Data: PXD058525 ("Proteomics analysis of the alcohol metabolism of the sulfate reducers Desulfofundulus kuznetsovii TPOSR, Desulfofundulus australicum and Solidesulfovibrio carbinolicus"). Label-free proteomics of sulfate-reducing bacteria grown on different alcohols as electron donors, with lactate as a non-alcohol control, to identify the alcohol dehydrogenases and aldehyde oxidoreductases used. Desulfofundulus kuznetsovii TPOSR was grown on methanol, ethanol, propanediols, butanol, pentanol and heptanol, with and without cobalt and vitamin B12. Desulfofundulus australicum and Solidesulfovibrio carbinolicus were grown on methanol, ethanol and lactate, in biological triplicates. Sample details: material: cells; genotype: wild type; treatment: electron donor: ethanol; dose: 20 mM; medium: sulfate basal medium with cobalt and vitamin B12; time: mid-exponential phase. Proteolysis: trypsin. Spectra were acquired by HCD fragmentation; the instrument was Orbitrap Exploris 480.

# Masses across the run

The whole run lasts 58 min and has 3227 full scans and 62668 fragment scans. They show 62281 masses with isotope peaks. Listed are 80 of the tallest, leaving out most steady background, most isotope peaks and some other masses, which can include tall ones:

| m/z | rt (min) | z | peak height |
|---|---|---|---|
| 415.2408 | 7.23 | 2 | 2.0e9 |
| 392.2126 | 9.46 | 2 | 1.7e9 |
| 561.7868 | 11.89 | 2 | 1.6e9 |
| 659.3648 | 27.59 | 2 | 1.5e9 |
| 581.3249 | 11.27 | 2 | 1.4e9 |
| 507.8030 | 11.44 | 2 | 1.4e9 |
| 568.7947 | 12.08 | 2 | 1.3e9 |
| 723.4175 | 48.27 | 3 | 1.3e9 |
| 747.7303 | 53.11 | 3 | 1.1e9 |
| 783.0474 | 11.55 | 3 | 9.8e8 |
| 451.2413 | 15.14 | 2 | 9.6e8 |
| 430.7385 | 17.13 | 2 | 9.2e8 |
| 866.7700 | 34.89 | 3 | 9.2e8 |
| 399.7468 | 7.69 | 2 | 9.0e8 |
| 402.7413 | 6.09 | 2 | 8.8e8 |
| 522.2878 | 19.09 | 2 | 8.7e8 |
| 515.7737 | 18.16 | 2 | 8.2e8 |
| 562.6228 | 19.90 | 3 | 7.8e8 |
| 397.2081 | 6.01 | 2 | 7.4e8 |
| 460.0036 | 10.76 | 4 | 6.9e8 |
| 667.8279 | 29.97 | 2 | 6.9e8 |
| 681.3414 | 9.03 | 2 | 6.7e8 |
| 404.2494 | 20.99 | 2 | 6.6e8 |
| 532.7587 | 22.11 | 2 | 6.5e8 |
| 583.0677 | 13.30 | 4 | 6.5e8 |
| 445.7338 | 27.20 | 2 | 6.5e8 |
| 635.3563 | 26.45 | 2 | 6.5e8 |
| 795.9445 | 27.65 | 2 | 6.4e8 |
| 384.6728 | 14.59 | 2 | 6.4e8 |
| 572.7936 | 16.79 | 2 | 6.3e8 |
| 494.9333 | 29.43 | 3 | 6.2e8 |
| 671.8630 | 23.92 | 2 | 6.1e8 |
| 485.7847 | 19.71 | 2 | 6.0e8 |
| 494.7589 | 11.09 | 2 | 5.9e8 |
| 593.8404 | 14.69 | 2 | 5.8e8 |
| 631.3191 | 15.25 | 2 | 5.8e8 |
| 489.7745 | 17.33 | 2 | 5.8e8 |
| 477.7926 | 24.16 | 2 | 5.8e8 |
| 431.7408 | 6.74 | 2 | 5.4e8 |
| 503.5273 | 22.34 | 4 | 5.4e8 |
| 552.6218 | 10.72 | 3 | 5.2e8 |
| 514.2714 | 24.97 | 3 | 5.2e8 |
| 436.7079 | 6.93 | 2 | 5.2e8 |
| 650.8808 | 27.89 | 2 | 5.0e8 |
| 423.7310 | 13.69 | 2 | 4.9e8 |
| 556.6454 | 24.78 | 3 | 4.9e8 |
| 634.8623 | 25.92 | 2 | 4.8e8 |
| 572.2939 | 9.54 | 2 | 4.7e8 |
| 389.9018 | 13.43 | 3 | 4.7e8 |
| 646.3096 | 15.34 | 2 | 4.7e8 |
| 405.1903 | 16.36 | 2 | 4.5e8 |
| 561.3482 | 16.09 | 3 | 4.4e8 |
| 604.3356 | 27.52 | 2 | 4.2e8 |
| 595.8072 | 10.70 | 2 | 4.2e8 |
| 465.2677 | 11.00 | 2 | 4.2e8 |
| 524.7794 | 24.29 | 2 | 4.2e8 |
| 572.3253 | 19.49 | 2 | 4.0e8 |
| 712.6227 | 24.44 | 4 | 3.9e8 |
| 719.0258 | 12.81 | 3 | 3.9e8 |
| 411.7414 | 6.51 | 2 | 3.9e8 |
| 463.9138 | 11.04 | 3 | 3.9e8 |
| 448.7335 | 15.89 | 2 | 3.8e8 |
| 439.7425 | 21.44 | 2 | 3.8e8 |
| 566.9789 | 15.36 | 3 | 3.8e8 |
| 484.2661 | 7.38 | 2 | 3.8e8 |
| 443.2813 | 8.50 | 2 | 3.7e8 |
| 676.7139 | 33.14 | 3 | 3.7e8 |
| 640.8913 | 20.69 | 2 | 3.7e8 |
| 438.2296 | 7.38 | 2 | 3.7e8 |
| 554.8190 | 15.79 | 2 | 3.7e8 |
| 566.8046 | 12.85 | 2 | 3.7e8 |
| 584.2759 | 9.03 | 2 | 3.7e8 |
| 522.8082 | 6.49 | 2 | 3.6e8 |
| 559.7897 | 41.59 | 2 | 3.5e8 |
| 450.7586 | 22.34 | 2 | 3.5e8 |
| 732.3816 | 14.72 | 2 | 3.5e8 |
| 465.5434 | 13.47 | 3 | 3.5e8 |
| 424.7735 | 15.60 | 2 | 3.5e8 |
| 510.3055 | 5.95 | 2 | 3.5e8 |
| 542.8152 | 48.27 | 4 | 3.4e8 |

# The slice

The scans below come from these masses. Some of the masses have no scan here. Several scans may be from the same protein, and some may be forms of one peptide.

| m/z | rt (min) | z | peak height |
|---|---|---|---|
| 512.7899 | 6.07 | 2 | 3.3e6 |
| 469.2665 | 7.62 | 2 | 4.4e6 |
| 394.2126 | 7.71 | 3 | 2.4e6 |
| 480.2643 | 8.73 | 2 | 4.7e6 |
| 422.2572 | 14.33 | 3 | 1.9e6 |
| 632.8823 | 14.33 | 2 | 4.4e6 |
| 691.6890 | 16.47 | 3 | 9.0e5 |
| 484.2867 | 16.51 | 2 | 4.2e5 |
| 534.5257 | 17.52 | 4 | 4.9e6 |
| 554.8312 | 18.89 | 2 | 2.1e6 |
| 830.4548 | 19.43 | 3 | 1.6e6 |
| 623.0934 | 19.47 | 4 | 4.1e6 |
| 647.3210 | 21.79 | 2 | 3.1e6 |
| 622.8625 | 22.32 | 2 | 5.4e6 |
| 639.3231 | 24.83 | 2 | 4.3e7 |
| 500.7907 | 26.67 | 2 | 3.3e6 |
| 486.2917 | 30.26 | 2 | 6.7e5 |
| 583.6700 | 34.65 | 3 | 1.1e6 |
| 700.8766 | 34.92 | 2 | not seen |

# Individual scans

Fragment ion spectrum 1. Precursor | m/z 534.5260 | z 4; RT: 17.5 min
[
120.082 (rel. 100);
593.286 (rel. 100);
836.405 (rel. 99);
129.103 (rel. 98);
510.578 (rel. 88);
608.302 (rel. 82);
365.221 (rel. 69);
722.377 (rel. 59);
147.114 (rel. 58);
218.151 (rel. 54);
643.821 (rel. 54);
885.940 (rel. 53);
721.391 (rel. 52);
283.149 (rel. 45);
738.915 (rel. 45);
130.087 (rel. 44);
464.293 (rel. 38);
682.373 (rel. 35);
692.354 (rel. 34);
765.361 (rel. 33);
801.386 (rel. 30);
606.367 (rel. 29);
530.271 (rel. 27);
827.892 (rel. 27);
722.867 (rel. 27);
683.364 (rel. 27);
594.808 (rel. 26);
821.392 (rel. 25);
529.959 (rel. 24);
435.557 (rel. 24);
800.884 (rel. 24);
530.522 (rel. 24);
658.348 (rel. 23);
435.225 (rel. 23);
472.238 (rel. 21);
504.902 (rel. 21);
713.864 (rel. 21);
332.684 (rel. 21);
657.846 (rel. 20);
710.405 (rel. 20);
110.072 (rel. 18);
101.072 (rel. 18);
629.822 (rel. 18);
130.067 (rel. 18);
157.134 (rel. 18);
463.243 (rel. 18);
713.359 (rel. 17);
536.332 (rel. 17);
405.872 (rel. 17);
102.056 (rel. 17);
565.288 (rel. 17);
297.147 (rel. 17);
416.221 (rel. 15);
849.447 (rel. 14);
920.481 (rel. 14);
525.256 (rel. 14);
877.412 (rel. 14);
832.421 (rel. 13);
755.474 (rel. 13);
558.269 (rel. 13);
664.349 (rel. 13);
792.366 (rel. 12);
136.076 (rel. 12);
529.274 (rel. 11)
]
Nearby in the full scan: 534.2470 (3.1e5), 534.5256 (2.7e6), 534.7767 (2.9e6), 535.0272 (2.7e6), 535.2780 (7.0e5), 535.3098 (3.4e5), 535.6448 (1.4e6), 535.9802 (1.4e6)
Peptide call: YRSWVEKEHAQDAAVFAK 0.99
Fragment matches:
y1	147.114
y2	218.151
y3	365.221
y4	464.293
y6	606.367
y7	721.391
y8	849.447
y9	920.481
y10 2+	529.274
y12 2+	657.846
y13 2+	722.377
b4	593.286
b4 2+	297.147
b5	692.354
b6	821.392
b9 2+	608.302
b9 3+	405.872
b10 2+	643.821
b11 3+	472.238
b12 2+	765.361
b12 3+	510.578
b13 2+	800.884
b14 2+	836.405
b15 2+	885.940
y1-H2O	129.103
y1-NH3	130.087
y8-NH3	832.421
y8-H2O 2+	416.221
y13-H2O 2+	713.359
y13-NH3 2+	713.864
b13-NH3 2+	792.366
b14-NH3 2+	827.892
b15-NH3 2+	877.412
a4	565.288
precursor-NH3 4+	530.271
immonium Q	101.072
immonium E	102.056
immonium H	110.072
immonium F	120.082
immonium Y	136.076
precursor-NH3 4+ M+1	530.522
y12 2+ M+1	658.348
b13 2+ M+1	801.386

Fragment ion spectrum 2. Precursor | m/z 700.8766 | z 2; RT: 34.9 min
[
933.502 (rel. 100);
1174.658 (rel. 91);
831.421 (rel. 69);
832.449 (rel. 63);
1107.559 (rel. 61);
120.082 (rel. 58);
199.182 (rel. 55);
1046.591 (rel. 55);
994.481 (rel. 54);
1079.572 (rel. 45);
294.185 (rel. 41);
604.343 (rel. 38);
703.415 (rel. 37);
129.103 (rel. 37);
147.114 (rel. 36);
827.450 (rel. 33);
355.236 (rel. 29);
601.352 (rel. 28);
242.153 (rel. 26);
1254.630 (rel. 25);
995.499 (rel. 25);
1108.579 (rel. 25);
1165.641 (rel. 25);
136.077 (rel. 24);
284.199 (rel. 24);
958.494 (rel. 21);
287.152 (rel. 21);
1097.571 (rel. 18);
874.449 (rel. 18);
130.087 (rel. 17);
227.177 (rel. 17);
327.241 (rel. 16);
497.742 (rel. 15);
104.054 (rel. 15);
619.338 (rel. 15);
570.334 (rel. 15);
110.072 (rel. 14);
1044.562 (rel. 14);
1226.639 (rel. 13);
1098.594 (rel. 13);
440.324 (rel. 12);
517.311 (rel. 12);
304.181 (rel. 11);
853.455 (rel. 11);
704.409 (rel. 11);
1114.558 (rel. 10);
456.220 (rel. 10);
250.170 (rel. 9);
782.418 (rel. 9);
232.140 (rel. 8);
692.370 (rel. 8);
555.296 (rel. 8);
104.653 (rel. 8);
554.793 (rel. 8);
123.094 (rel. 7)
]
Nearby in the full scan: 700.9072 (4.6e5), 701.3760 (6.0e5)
Peptide call: not identified
A peptide near this m/z would explain some peaks: LLGALTEVSTALGR (2+), giving b2 227.177, y2 232.140, b3 284.199, b4 355.236, y5 517.311, y6 604.343, y7 703.415, y8 832.449, y9 933.502, y10 1046.591

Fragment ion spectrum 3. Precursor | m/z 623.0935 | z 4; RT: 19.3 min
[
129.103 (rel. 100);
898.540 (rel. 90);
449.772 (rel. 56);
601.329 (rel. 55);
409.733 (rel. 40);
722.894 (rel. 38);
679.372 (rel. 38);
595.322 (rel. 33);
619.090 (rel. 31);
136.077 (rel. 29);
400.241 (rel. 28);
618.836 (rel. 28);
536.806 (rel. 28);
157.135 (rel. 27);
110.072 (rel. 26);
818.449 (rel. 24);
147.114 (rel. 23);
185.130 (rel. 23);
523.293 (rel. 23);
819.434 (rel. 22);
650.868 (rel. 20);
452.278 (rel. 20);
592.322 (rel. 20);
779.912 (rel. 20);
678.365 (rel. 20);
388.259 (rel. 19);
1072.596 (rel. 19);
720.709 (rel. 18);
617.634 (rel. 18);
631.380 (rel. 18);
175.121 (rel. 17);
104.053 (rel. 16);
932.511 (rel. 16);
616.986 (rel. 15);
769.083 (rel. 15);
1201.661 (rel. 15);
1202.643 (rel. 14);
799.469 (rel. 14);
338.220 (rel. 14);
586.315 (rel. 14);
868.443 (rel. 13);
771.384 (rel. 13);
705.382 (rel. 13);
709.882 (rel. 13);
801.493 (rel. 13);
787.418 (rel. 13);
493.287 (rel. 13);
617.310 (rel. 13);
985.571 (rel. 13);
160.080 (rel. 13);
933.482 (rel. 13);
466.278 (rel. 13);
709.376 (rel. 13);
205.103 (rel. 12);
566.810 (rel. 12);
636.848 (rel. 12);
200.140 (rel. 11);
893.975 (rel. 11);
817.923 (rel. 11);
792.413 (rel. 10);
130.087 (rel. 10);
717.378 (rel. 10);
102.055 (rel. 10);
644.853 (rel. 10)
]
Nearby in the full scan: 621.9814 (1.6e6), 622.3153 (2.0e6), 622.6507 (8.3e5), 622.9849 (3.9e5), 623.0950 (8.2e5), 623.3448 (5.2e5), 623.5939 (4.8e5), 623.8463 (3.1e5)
Peptide call: IAKPHGVDLNSGVESSPGLKDLQK 0.99
Fragment matches:
y1	147.114
y3	388.259
y5	631.380
y7	801.493
y8	898.540
y8 2+	449.772
y9	985.571
y9 2+	493.287
y10	1072.596
y10 2+	536.806
y11	1201.661
y11 2+	601.329
y12 2+	650.868
y13 2+	679.372
y14 2+	722.894
y15 2+	779.912
y17 2+	893.975
y22 3+	769.083
b2	185.130
b8	818.449
b8 2+	409.733
b9 2+	466.278
b10 2+	523.293
b11 2+	566.810
b12 2+	595.322
b13 2+	644.853
b14 2+	709.376
y1-H2O	129.103
y1-NH3	130.087
y11-H2O 2+	592.322
y15-NH3 2+	771.384
b12-H2O 2+	586.315
b16-H2O 2+	787.418
a2	157.135
precursor-NH3 4+	618.836
internal AK	200.140
immonium E	102.055
immonium H	110.072
precursor-NH3 4+ M+1	619.090
b14 2+ M+1	709.882

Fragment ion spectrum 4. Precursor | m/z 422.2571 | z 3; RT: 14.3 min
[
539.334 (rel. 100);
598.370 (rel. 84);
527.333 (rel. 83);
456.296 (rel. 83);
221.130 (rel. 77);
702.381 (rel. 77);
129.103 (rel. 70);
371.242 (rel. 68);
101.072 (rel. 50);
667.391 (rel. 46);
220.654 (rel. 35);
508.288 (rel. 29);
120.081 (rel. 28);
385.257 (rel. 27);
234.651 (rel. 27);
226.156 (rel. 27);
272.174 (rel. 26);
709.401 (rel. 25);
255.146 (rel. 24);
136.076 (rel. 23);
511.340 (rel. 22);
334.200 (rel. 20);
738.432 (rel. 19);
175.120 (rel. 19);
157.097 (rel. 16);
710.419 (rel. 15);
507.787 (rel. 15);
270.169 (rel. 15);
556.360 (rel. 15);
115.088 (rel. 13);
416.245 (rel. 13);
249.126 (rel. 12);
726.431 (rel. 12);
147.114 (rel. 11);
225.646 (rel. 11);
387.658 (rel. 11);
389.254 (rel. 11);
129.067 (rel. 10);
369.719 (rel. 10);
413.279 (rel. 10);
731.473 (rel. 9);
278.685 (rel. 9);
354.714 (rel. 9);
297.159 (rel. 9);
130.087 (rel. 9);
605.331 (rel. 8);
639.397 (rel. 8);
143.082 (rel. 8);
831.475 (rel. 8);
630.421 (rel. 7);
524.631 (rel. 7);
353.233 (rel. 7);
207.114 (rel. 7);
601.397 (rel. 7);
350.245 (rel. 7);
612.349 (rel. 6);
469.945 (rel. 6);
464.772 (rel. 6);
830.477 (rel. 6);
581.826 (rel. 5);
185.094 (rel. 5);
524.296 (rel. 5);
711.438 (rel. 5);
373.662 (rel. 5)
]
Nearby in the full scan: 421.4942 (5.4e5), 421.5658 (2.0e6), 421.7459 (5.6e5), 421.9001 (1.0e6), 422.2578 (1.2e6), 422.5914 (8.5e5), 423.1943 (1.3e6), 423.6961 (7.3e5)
Peptide call: RLTPAQAAALPR 0.99
Fragment matches:
y1	175.120
y2	272.174
y3	385.257
y4	456.296
y5	527.333
y6	598.370
y7	726.431
b3	371.242
b4 2+	234.651
b5	539.334
b5 2+	270.169
b6	667.391
b6 2+	334.200
b7	738.432
b7 2+	369.719
y2-NH3	255.146
y7-NH3	709.401
b3-H2O	353.233
b4-H2O 2+	225.646
a5	511.340
a6	639.397
internal AA-CO	115.088
internal AA	143.082
internal PAQ	297.159
immonium Q	101.072
Looks chimeric with: TFSPKPTDITR (3+), giving b2 249.126, y3 389.254, y5 605.331, y6 702.381, y7 830.477

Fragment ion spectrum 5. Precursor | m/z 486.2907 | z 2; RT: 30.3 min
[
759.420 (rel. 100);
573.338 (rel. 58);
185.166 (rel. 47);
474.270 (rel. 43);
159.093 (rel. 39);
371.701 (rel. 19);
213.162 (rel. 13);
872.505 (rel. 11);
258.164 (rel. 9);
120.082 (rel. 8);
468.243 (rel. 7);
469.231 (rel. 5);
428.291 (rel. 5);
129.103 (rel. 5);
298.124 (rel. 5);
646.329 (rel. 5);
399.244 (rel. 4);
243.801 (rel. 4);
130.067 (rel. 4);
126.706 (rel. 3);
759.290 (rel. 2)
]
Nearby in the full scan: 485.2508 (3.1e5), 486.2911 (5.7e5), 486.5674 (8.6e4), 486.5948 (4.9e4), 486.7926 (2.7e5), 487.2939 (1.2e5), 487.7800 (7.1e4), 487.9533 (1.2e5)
Peptide call: VLWVGREL 0.99
Fragment matches:
y4	474.270
y5	573.338
y6	759.420
y7	872.505
b2	213.162
b3	399.244
y6-NH3 2+	371.701
a2	185.166
immonium W	159.093

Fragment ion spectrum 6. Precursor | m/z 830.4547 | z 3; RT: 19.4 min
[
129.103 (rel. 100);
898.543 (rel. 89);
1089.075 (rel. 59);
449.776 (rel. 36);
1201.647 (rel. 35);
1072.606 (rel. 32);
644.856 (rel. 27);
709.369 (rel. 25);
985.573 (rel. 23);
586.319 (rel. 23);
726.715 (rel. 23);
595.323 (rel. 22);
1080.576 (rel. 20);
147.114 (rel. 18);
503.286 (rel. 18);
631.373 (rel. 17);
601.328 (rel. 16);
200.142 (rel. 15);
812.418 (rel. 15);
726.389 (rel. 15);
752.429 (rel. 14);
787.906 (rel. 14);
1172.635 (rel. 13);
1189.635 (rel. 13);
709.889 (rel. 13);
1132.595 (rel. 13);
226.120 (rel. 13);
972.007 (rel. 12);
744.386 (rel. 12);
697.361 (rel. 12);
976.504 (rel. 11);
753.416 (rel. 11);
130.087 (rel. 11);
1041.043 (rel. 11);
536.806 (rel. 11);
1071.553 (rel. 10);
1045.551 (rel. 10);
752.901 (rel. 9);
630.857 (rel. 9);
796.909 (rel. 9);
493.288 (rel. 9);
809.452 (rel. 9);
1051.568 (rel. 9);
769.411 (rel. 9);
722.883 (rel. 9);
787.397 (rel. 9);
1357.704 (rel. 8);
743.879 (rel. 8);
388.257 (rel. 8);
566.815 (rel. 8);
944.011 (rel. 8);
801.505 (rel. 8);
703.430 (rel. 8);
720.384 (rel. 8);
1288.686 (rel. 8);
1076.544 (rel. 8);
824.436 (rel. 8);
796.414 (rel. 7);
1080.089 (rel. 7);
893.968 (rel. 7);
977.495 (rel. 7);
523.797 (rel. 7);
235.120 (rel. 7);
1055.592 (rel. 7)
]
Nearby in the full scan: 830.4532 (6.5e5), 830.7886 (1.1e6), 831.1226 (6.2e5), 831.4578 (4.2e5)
Same neutral mass as scan 3, in a different charge state and at about the same time. Shared peaks include scan 3's y9, y9 2+, y10, y10 2+, y11, y11 2+, y14 2+ and y17 2+.
Peptide call: IAKPHGVDLNSGVESSPGLKDLQK 0.99
Fragment matches:
y1	147.114
y3	388.257
y4	503.286
y5	631.373
y8	898.543
y8 2+	449.776
y9	985.573
y9 2+	493.288
y10	1072.606
y10 2+	536.806
y11	1201.647
y11 2+	601.328
y14 2+	722.883
y17 2+	893.968
y19 2+	972.007
y21 2+	1089.075
b7	703.430
b11 2+	566.815
b12	1189.635
b12 2+	595.323
b13	1288.686
b13 2+	644.856
b14 2+	709.369
b15 2+	752.901
b16 2+	796.414
b21 2+	1051.568
y1-H2O	129.103
y1-NH3	130.087
y10-NH3	1055.592
y21-NH3 2+	1080.576
b12-H2O 2+	586.319
b15-H2O 2+	743.879
b15-NH3 2+	744.386
b16-H2O 2+	787.397
b16-NH3 2+	787.906
precursor-H2O 3+	824.436
internal AK	200.142
internal PH	235.120
b16 2+ M+1	796.909

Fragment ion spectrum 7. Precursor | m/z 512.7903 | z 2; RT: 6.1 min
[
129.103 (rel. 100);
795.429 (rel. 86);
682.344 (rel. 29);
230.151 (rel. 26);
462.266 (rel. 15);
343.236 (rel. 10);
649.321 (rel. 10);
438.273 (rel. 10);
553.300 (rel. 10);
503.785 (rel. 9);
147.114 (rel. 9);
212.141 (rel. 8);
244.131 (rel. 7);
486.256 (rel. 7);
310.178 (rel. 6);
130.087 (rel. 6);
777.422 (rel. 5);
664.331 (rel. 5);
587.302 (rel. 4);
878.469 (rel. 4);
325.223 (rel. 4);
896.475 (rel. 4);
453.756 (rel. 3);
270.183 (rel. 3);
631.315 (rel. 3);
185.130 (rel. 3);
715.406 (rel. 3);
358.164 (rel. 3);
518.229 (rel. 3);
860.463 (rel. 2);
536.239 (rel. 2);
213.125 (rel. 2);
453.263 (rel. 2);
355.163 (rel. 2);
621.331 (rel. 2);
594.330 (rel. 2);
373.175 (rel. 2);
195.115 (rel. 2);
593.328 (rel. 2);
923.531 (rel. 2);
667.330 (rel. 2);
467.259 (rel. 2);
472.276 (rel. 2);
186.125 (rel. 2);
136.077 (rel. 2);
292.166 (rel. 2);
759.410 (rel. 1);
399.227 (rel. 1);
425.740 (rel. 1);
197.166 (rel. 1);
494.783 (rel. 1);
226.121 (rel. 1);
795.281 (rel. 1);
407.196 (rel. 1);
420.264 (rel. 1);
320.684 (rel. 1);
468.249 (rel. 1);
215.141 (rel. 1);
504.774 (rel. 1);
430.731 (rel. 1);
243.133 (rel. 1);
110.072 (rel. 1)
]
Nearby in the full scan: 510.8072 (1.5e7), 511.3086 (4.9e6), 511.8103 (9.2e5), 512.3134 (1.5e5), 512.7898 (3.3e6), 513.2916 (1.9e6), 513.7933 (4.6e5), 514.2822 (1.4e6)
Peptide call: TKIEDKYK 0.99
Fragment matches:
y1	147.114
y2	310.178
y3	438.273
y4	553.300
y5	682.344
y6	795.429
y7	923.531
y7 2+	462.266
b2	230.151
b3	343.236
b4	472.276
b5	587.302
b6	715.406
b7	878.469
y1-H2O	129.103
y1-NH3	130.087
y2-H2O	292.166
y3-H2O	420.264
y5-H2O	664.331
y6-H2O	777.422
y7-H2O 2+	453.263
y7-NH3 2+	453.756
b2-H2O	212.141
b2-NH3	213.125
b3-H2O	325.223
b7-H2O	860.463
b7-H2O 2+	430.731
precursor-H2O 2+	503.785
internal IE-CO	215.141
internal IE	243.133
internal DK	244.131
internal EDK-H2O	355.163
internal IED	358.164
internal EDK	373.175
internal DKY	407.196
internal KIED	486.256
internal EDKY	536.239
immonium Y	136.077

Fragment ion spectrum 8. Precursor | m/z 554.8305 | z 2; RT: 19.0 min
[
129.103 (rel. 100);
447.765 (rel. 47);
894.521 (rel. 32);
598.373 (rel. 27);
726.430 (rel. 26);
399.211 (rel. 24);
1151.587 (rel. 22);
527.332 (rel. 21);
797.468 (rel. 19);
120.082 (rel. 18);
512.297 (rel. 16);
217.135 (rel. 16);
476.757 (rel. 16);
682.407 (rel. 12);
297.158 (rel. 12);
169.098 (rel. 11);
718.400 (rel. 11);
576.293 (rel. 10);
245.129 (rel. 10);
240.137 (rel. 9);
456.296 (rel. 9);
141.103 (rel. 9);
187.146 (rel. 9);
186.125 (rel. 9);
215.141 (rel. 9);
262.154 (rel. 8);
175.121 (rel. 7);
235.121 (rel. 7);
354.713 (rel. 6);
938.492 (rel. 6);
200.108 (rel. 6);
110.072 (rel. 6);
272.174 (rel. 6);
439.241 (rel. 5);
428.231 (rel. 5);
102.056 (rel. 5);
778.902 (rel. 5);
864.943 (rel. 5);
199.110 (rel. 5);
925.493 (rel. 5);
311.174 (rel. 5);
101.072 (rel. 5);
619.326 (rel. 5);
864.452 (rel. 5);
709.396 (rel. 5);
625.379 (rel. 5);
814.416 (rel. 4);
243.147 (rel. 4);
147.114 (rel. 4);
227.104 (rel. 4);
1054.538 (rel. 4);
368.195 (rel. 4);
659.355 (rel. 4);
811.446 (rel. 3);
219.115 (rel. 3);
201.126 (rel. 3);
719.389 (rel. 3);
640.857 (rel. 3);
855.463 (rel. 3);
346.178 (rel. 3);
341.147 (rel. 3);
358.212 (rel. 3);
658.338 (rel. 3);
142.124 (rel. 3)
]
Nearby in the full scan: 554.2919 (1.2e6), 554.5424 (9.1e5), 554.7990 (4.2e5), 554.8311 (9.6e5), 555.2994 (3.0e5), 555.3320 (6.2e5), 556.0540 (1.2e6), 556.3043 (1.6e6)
Relative to scan 4, the neutral mass is about 156.10 Da lighter. The peaks in common include that scan's y1, y2, y4, y5, y6 and y7. Shifted by that mass: that scan's b3 to 215.141 (b2 here).
Peptide call: LTPAQAAALPR 0.99
Fragment matches:
y1	175.121
y2	272.174
y4	456.296
y5	527.332
y6	598.373
y7	726.430
y8	797.468
y9	894.521
y9 2+	447.765
b2	215.141
a2	187.146
internal PAQ	297.158
internal PAQA	368.195
immonium Q	101.072
Looks chimeric with: GGKPFTAFEKPENEGLIHSR (4+), giving b3 243.147, y2 262.154, y3 399.211, y4 512.297, y5 625.379, b7 659.355, y6 682.407, y7 811.446, y8 925.493, y9 1054.538, y10 1151.587

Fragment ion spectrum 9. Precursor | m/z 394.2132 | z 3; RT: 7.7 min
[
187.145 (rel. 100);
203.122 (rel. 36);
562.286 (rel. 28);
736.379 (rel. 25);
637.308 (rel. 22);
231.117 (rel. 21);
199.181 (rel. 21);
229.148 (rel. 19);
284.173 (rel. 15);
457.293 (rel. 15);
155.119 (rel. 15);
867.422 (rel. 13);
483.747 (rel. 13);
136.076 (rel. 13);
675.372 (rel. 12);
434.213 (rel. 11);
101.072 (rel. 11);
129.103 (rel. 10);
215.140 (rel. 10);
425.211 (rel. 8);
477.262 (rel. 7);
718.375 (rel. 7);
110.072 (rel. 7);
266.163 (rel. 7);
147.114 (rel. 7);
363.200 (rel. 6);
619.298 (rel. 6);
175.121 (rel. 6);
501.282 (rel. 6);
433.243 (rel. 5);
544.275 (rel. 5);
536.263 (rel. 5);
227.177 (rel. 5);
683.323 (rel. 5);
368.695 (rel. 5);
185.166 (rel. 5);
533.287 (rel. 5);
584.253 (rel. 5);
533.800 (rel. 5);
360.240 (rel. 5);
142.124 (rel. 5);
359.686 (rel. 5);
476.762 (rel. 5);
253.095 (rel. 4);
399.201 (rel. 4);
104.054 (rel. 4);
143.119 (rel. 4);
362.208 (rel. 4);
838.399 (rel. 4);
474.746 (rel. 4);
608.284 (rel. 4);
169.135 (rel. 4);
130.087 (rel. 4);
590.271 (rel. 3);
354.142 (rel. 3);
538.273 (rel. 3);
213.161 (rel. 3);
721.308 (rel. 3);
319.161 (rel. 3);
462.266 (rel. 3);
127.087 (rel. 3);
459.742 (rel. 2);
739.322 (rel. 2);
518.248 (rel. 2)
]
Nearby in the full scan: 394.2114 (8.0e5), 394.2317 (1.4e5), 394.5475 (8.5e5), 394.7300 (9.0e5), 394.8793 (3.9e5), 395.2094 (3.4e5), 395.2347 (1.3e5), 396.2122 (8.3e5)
Peptide call: TIVMVTHDHK 0.99
Fragment matches:
y1	147.114
y2	284.173
y3	399.201
y4	536.263
y5	637.308
y5 2+	319.161
y6	736.379
y6 2+	368.695
y7	867.422
y7 2+	434.213
y8 2+	483.747
b2	215.140
y1-H2O	129.103
y1-NH3	130.087
y2-H2O	266.163
y4-H2O	518.248
y5-H2O	619.298
y6-H2O	718.375
y6-H2O 2+	359.686
y7-H2O 2+	425.211
y8-H2O 2+	474.746
a2	187.145
internal IV-CO	185.166
internal VM-CO	203.122
internal IV	213.161
internal VM	231.117
internal HD	253.095
internal THD	354.142
immonium M	104.054
immonium H	110.072

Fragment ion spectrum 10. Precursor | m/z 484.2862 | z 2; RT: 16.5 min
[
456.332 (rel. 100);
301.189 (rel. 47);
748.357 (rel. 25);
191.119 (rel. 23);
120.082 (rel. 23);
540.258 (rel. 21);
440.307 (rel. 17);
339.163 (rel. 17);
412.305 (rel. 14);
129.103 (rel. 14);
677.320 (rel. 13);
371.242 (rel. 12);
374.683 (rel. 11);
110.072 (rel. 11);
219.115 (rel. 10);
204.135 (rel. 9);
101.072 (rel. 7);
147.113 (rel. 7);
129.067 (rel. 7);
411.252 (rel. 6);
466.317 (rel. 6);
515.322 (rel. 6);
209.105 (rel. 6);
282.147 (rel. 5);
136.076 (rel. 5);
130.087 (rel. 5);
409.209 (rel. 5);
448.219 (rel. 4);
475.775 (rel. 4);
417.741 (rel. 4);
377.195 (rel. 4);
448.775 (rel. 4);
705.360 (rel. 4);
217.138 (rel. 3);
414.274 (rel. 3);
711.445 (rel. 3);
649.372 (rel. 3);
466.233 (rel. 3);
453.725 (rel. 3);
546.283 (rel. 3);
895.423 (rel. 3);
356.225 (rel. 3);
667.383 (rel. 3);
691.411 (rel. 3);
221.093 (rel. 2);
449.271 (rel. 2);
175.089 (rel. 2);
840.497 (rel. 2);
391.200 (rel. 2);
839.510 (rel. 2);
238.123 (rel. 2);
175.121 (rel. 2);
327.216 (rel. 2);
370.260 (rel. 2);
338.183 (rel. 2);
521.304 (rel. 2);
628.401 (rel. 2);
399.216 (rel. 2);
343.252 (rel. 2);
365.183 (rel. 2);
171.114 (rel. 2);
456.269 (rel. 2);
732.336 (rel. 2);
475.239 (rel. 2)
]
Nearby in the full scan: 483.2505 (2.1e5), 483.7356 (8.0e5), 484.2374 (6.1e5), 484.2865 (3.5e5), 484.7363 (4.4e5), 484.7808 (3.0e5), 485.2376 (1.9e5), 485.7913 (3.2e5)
Peptide call: unknown

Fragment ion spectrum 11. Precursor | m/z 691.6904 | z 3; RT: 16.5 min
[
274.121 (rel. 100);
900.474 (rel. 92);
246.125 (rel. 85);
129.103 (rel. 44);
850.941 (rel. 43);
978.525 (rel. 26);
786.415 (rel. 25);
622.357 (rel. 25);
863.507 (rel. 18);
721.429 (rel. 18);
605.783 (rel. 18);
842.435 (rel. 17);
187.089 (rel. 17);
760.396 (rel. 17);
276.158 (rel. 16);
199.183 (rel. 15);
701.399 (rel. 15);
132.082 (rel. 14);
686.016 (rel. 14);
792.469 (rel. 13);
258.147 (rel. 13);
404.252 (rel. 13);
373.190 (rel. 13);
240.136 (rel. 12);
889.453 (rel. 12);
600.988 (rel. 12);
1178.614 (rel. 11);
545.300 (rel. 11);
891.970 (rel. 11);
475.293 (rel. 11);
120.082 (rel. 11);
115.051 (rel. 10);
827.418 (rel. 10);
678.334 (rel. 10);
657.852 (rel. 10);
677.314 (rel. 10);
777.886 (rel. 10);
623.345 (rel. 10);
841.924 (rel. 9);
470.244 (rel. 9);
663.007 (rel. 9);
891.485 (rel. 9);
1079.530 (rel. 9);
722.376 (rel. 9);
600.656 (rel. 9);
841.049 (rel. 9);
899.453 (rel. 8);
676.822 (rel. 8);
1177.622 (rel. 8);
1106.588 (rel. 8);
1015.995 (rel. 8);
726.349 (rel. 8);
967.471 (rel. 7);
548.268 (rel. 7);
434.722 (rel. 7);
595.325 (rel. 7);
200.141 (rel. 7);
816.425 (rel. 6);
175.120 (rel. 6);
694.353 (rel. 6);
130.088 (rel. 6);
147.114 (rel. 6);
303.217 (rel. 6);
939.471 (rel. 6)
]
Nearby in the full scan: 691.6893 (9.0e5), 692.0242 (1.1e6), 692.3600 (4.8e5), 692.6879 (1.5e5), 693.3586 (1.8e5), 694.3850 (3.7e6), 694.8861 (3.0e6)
Peptide call: SWVEKEHAQDAAVFAKEK 0.99
Fragment matches:
y1	147.114
y2	276.158
y3	404.252
y4	475.293
y5	622.357
y6	721.429
y7	792.469
y8	863.507
y9	978.525
y10	1106.588
y11	1177.622
y12 2+	657.852
y13 2+	722.376
y14 2+	786.415
y15 2+	850.941
y16 2+	900.474
y16 3+	600.656
b2	274.121
b3	373.190
b8	967.471
b9 2+	548.268
b10 2+	605.783
b12 2+	676.822
b13 2+	726.349
b16 2+	899.453
y1-H2O	129.103
y1-NH3	130.088
y2-H2O	258.147
y15-H2O 2+	841.924
y15-NH3 2+	842.435
y16-H2O 2+	891.485
y16-NH3 2+	891.970
a2	246.125
a8	939.471
precursor-NH3 3+	686.016
internal AK	200.141
immonium F	120.082
y16 3+ M+1	600.988

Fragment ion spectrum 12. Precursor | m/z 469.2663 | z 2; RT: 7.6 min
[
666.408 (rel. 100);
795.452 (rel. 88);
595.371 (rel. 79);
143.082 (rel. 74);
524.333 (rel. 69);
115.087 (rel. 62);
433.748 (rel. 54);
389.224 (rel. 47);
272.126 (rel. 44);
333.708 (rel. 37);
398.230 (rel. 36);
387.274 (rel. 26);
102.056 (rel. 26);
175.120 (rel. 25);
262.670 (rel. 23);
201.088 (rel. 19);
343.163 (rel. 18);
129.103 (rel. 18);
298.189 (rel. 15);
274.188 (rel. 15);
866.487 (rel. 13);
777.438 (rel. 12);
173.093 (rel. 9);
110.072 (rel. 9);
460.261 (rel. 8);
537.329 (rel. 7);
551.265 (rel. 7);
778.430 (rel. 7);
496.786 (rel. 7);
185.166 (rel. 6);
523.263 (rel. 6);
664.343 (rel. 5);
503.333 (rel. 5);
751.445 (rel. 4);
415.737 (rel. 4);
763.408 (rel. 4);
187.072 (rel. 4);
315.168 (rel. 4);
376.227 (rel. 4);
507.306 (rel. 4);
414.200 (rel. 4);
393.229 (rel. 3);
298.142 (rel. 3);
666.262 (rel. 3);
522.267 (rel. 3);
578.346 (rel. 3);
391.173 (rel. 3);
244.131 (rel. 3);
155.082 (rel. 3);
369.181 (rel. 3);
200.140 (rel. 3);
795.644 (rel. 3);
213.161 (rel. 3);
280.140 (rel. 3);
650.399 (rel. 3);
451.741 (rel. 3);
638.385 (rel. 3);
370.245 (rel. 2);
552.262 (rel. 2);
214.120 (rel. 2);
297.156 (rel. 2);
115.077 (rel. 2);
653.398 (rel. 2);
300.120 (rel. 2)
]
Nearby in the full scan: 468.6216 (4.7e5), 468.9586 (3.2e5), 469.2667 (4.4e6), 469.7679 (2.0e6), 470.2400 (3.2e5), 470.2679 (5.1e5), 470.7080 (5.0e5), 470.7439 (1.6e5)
Peptide call: AAEAAHLVR 0.99
Fragment matches:
y1	175.120
y2	274.188
y3	387.274
y4	524.333
y4 2+	262.670
y5	595.371
y5 2+	298.189
y6	666.408
y6 2+	333.708
y7	795.452
y7 2+	398.230
y8	866.487
y8 2+	433.748
b2	143.082
b3	272.126
b4	343.163
b5	414.200
b6	551.265
b7	664.343
b8	763.408
y3-NH3	370.245
y4-NH3	507.306
y5-NH3	578.346
y7-H2O	777.438
y7-NH3	778.430
y7-H2O 2+	389.224
a2	115.087
a3	244.131
a4	315.168
a6	523.263
precursor-H2O 2+	460.261
internal AE-CO	173.093
internal LV-CO	185.166
internal AE	201.088
internal LV	213.161
internal AAH	280.140
internal AAHL	393.229
immonium E	102.056
immonium H	110.072

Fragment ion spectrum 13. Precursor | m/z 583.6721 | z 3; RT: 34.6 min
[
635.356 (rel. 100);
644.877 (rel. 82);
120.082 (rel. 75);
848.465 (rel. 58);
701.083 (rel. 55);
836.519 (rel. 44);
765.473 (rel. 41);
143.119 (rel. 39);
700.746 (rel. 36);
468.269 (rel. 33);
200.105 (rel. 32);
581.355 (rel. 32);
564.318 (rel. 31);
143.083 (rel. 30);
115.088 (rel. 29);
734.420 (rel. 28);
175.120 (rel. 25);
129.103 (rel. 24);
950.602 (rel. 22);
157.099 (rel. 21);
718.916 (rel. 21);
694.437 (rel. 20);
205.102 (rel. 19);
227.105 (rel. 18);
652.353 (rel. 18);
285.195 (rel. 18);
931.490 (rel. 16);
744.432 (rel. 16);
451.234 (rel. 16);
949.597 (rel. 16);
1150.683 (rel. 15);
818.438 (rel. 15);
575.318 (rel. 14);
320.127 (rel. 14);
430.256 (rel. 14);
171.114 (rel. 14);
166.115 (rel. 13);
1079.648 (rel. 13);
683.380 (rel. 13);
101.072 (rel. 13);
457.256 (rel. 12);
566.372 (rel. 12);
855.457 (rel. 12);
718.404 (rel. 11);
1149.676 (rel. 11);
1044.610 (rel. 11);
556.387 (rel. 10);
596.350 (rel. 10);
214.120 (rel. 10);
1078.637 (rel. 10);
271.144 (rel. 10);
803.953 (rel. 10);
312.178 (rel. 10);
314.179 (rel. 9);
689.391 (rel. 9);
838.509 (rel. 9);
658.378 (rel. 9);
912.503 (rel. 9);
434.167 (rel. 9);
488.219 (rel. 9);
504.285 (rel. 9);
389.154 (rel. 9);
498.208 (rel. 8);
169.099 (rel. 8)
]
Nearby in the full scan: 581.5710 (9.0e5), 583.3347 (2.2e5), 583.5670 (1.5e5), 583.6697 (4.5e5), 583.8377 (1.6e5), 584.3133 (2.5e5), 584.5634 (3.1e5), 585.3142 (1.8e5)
Peptide call: AAGIASQAELAALLGVHR via the M+1 peak 0.98
Fragment matches:
y1	175.120
y2	312.178
y4	468.269
y5	581.355
y6	694.437
y7	765.473
y8	836.519
y9	949.597
y10	1078.637
y11	1149.676
y14 2+	718.404
b2	143.083
b3	200.105
y4-NH3	451.234
y5-NH3	564.318
b8-H2O	652.353
a2	115.088
immonium Q	101.072
y9 M+1	950.602
y10 M+1	1079.648
y11 M+1	1150.683

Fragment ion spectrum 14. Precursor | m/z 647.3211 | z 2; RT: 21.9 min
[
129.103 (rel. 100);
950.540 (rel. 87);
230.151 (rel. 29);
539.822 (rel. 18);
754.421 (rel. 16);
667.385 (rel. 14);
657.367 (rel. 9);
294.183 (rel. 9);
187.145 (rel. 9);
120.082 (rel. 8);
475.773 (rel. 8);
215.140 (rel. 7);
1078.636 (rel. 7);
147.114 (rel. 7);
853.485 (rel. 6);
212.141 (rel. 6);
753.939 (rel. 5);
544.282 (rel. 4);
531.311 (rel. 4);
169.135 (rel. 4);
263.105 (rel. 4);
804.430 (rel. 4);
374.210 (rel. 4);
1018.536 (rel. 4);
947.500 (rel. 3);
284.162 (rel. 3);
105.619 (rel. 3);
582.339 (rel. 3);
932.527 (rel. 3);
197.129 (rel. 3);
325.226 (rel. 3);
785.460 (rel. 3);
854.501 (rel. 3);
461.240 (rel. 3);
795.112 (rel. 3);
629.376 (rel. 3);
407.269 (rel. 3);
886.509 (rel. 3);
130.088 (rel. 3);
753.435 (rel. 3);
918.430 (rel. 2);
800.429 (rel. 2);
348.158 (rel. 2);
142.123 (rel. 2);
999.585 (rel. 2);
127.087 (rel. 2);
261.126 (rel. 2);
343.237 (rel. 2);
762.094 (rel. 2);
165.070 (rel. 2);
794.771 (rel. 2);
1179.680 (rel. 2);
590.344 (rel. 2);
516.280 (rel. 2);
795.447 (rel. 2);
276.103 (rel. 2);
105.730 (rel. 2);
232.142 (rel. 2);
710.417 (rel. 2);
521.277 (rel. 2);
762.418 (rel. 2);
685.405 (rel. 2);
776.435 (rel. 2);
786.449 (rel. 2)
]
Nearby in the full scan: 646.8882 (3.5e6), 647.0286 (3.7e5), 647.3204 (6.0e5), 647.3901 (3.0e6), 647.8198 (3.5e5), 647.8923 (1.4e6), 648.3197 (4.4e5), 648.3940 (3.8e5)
Peptide call: M[+15.9949]QAFDTAQLPR 0.90
Fragment matches:
y6	685.405
y7	800.429
y8	947.500
y9	1018.536
b2	276.103
immonium F	120.082
Looks chimeric with: ITKPVSPYIFK (2+), giving y1 147.114, b2 215.140, y2 294.183, b3 343.237, y3 407.269, y5 667.385, y6 754.421, y7 853.485, b8 886.509, y8 950.540, y9 1078.636, y10 1179.680

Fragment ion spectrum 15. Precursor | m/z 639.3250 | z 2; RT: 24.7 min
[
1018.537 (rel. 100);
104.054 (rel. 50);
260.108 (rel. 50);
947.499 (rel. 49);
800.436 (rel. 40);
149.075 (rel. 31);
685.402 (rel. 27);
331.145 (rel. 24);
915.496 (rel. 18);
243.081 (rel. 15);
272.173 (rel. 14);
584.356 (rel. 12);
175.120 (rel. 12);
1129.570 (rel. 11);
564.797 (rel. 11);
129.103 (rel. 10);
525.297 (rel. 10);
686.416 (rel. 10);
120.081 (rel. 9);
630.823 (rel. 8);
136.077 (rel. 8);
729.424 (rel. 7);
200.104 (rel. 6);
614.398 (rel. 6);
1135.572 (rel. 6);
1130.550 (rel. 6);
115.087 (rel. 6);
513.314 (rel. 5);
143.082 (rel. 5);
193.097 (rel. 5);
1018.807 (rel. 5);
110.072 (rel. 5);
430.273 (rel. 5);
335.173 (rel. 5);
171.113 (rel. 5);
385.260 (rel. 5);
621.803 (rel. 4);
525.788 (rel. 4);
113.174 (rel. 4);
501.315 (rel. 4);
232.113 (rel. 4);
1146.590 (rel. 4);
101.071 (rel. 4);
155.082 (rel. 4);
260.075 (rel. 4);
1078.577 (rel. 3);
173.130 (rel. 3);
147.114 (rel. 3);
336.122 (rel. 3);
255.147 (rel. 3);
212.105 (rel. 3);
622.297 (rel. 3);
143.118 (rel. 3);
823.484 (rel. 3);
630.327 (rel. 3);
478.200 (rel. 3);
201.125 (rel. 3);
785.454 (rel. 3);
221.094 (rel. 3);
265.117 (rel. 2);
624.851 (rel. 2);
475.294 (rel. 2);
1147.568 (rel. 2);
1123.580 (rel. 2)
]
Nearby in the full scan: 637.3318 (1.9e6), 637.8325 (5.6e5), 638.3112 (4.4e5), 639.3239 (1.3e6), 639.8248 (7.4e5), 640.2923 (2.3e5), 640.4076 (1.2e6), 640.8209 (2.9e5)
Against scan 14, this peptide measures about 15.99 Da lighter. Recurring here: scan 14's y6, y7, y8 and y9. Shifted by that mass: that scan's b2 to 260.108.
Peptide call: MQAFDTAQLPR 0.99
Fragment matches:
y1	175.120
y2	272.173
y3	385.260
y4	513.314
y5	584.356
y6	685.402
y7	800.436
y8	947.499
y9	1018.537
y10	1146.590
b2	260.108
b3	331.145
y2-NH3	255.147
y10-NH3	1129.570
y10-H2O 2+	564.797
b2-NH3	243.081
a2	232.113
precursor-H2O 2+	630.327
internal QA	200.104
immonium Q	101.071
immonium M	104.054
immonium F	120.081

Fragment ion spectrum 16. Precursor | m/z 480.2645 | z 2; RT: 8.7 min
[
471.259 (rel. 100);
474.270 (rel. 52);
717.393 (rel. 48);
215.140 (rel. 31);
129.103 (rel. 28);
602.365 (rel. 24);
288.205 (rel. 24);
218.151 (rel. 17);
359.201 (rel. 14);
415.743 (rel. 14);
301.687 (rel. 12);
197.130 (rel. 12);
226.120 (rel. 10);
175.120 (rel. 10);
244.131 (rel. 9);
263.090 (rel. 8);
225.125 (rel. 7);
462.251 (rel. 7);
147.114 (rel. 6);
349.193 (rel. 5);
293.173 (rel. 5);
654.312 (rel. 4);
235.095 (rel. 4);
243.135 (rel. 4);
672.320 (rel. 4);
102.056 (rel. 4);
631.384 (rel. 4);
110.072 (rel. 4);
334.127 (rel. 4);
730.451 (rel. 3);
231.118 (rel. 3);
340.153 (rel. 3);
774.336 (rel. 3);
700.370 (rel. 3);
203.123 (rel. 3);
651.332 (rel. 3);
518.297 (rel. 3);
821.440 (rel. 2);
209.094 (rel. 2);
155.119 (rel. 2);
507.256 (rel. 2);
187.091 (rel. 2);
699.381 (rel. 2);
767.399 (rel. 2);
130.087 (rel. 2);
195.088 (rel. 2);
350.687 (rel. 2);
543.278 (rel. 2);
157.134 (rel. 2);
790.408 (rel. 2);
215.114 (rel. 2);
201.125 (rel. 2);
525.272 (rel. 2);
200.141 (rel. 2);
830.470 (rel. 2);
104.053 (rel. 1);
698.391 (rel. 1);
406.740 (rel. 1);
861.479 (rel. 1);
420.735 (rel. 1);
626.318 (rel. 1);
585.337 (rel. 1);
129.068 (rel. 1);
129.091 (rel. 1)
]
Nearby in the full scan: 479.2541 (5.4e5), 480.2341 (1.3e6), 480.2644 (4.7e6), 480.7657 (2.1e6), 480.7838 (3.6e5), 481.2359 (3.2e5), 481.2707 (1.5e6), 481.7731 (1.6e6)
Peptide call: ELDKGELR 0.99
Fragment matches:
y1	175.120
y2	288.205
y4	474.270
y5	602.365
y5 2+	301.687
y6	717.393
y6 2+	359.201
y7	830.470
y7 2+	415.743
b2	243.135
b5	543.278
b6	672.320
y5-NH3	585.337
y5-NH3 2+	293.173
y6-H2O	699.381
y6-NH3	700.370
y6-NH3 2+	350.687
y7-H2O 2+	406.740
b2-H2O	225.125
b3-H2O	340.153
b5-H2O	525.272
b6-H2O	654.312
b7-H2O	767.399
a1	102.056
a2	215.140
precursor-H2O 2+	471.259
internal DK	244.131

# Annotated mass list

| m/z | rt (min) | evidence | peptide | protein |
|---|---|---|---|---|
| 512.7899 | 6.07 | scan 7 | TKIEDKYK | Acid-shock protein (A0A4P6HK69) |
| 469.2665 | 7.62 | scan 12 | AAEAAHLVR | ABC transporter ATP-binding protein (A0A4P6HLX9) |
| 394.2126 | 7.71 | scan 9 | TIVMVTHDHK | ABC transporter ATP-binding protein (A0A4P6HLX9) |
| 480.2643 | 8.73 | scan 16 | ELDKGELR | ABC transporter ATP-binding protein (A0A4P6HLX9) |
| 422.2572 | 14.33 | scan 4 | RLTPAQAAALPR | trpF |
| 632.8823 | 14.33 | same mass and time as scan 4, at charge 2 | RLTPAQAAALPR | trpF |
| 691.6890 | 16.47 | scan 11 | SWVEKEHAQDAAVFAKEK | Acid-shock protein (A0A4P6HK69) |
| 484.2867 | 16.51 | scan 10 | unlabelled | - |
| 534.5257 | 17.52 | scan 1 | YRSWVEKEHAQDAAVFAK | Acid-shock protein (A0A4P6HK69) |
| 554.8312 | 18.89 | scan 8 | LTPAQAAALPR | trpF |
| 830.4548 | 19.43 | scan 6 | IAKPHGVDLNSGVESSPGLKDLQK | trpF |
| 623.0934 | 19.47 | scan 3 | IAKPHGVDLNSGVESSPGLKDLQK | trpF |
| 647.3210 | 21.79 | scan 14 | M[+15.9949]QAFDTAQLPR | nuoD |
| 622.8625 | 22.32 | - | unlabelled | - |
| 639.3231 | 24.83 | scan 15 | MQAFDTAQLPR | nuoD |
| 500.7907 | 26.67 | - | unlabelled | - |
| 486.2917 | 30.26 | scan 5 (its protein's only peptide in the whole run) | VLWVGREL | Transcriptional regulator (A0A4P6HQ39) (rests on one peptide) |
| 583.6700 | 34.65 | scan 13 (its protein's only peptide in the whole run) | AAGIASQAELAALLGVHR via the M+1 peak | Transcriptional regulator (A0A4P6HQ39) (rests on one peptide) |
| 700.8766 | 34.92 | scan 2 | unlabelled | - |

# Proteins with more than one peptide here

- Scans 1, 7 and 11: 3 peptides of Acid-shock protein (C3Y92_08680, A0A4P6HK69, Solidesulfovibrio carbinolicus). These scans cover residues 59-86 of its 110 residues.
- Scans 3, 4, 6 and 8: 3 peptides of N-(5'-phosphoribosyl)anthranilate isomerase (trpF, A0A4P6HP00, Solidesulfovibrio carbinolicus). These scans cover residues 39-50 and 173-196 of its 207 residues.
- Scans 5 and 13: 2 peptides of Transcriptional regulator (C3Y92_04925, A0A4P6HQ39, Solidesulfovibrio carbinolicus). These scans cover residues 24-41 and 229-236 of its 236 residues.
- Scans 9, 12 and 16: 3 peptides of ABC transporter ATP-binding protein (C3Y92_13440, A0A4P6HLX9, Solidesulfovibrio carbinolicus). These scans cover residues 198-224 of its 227 residues.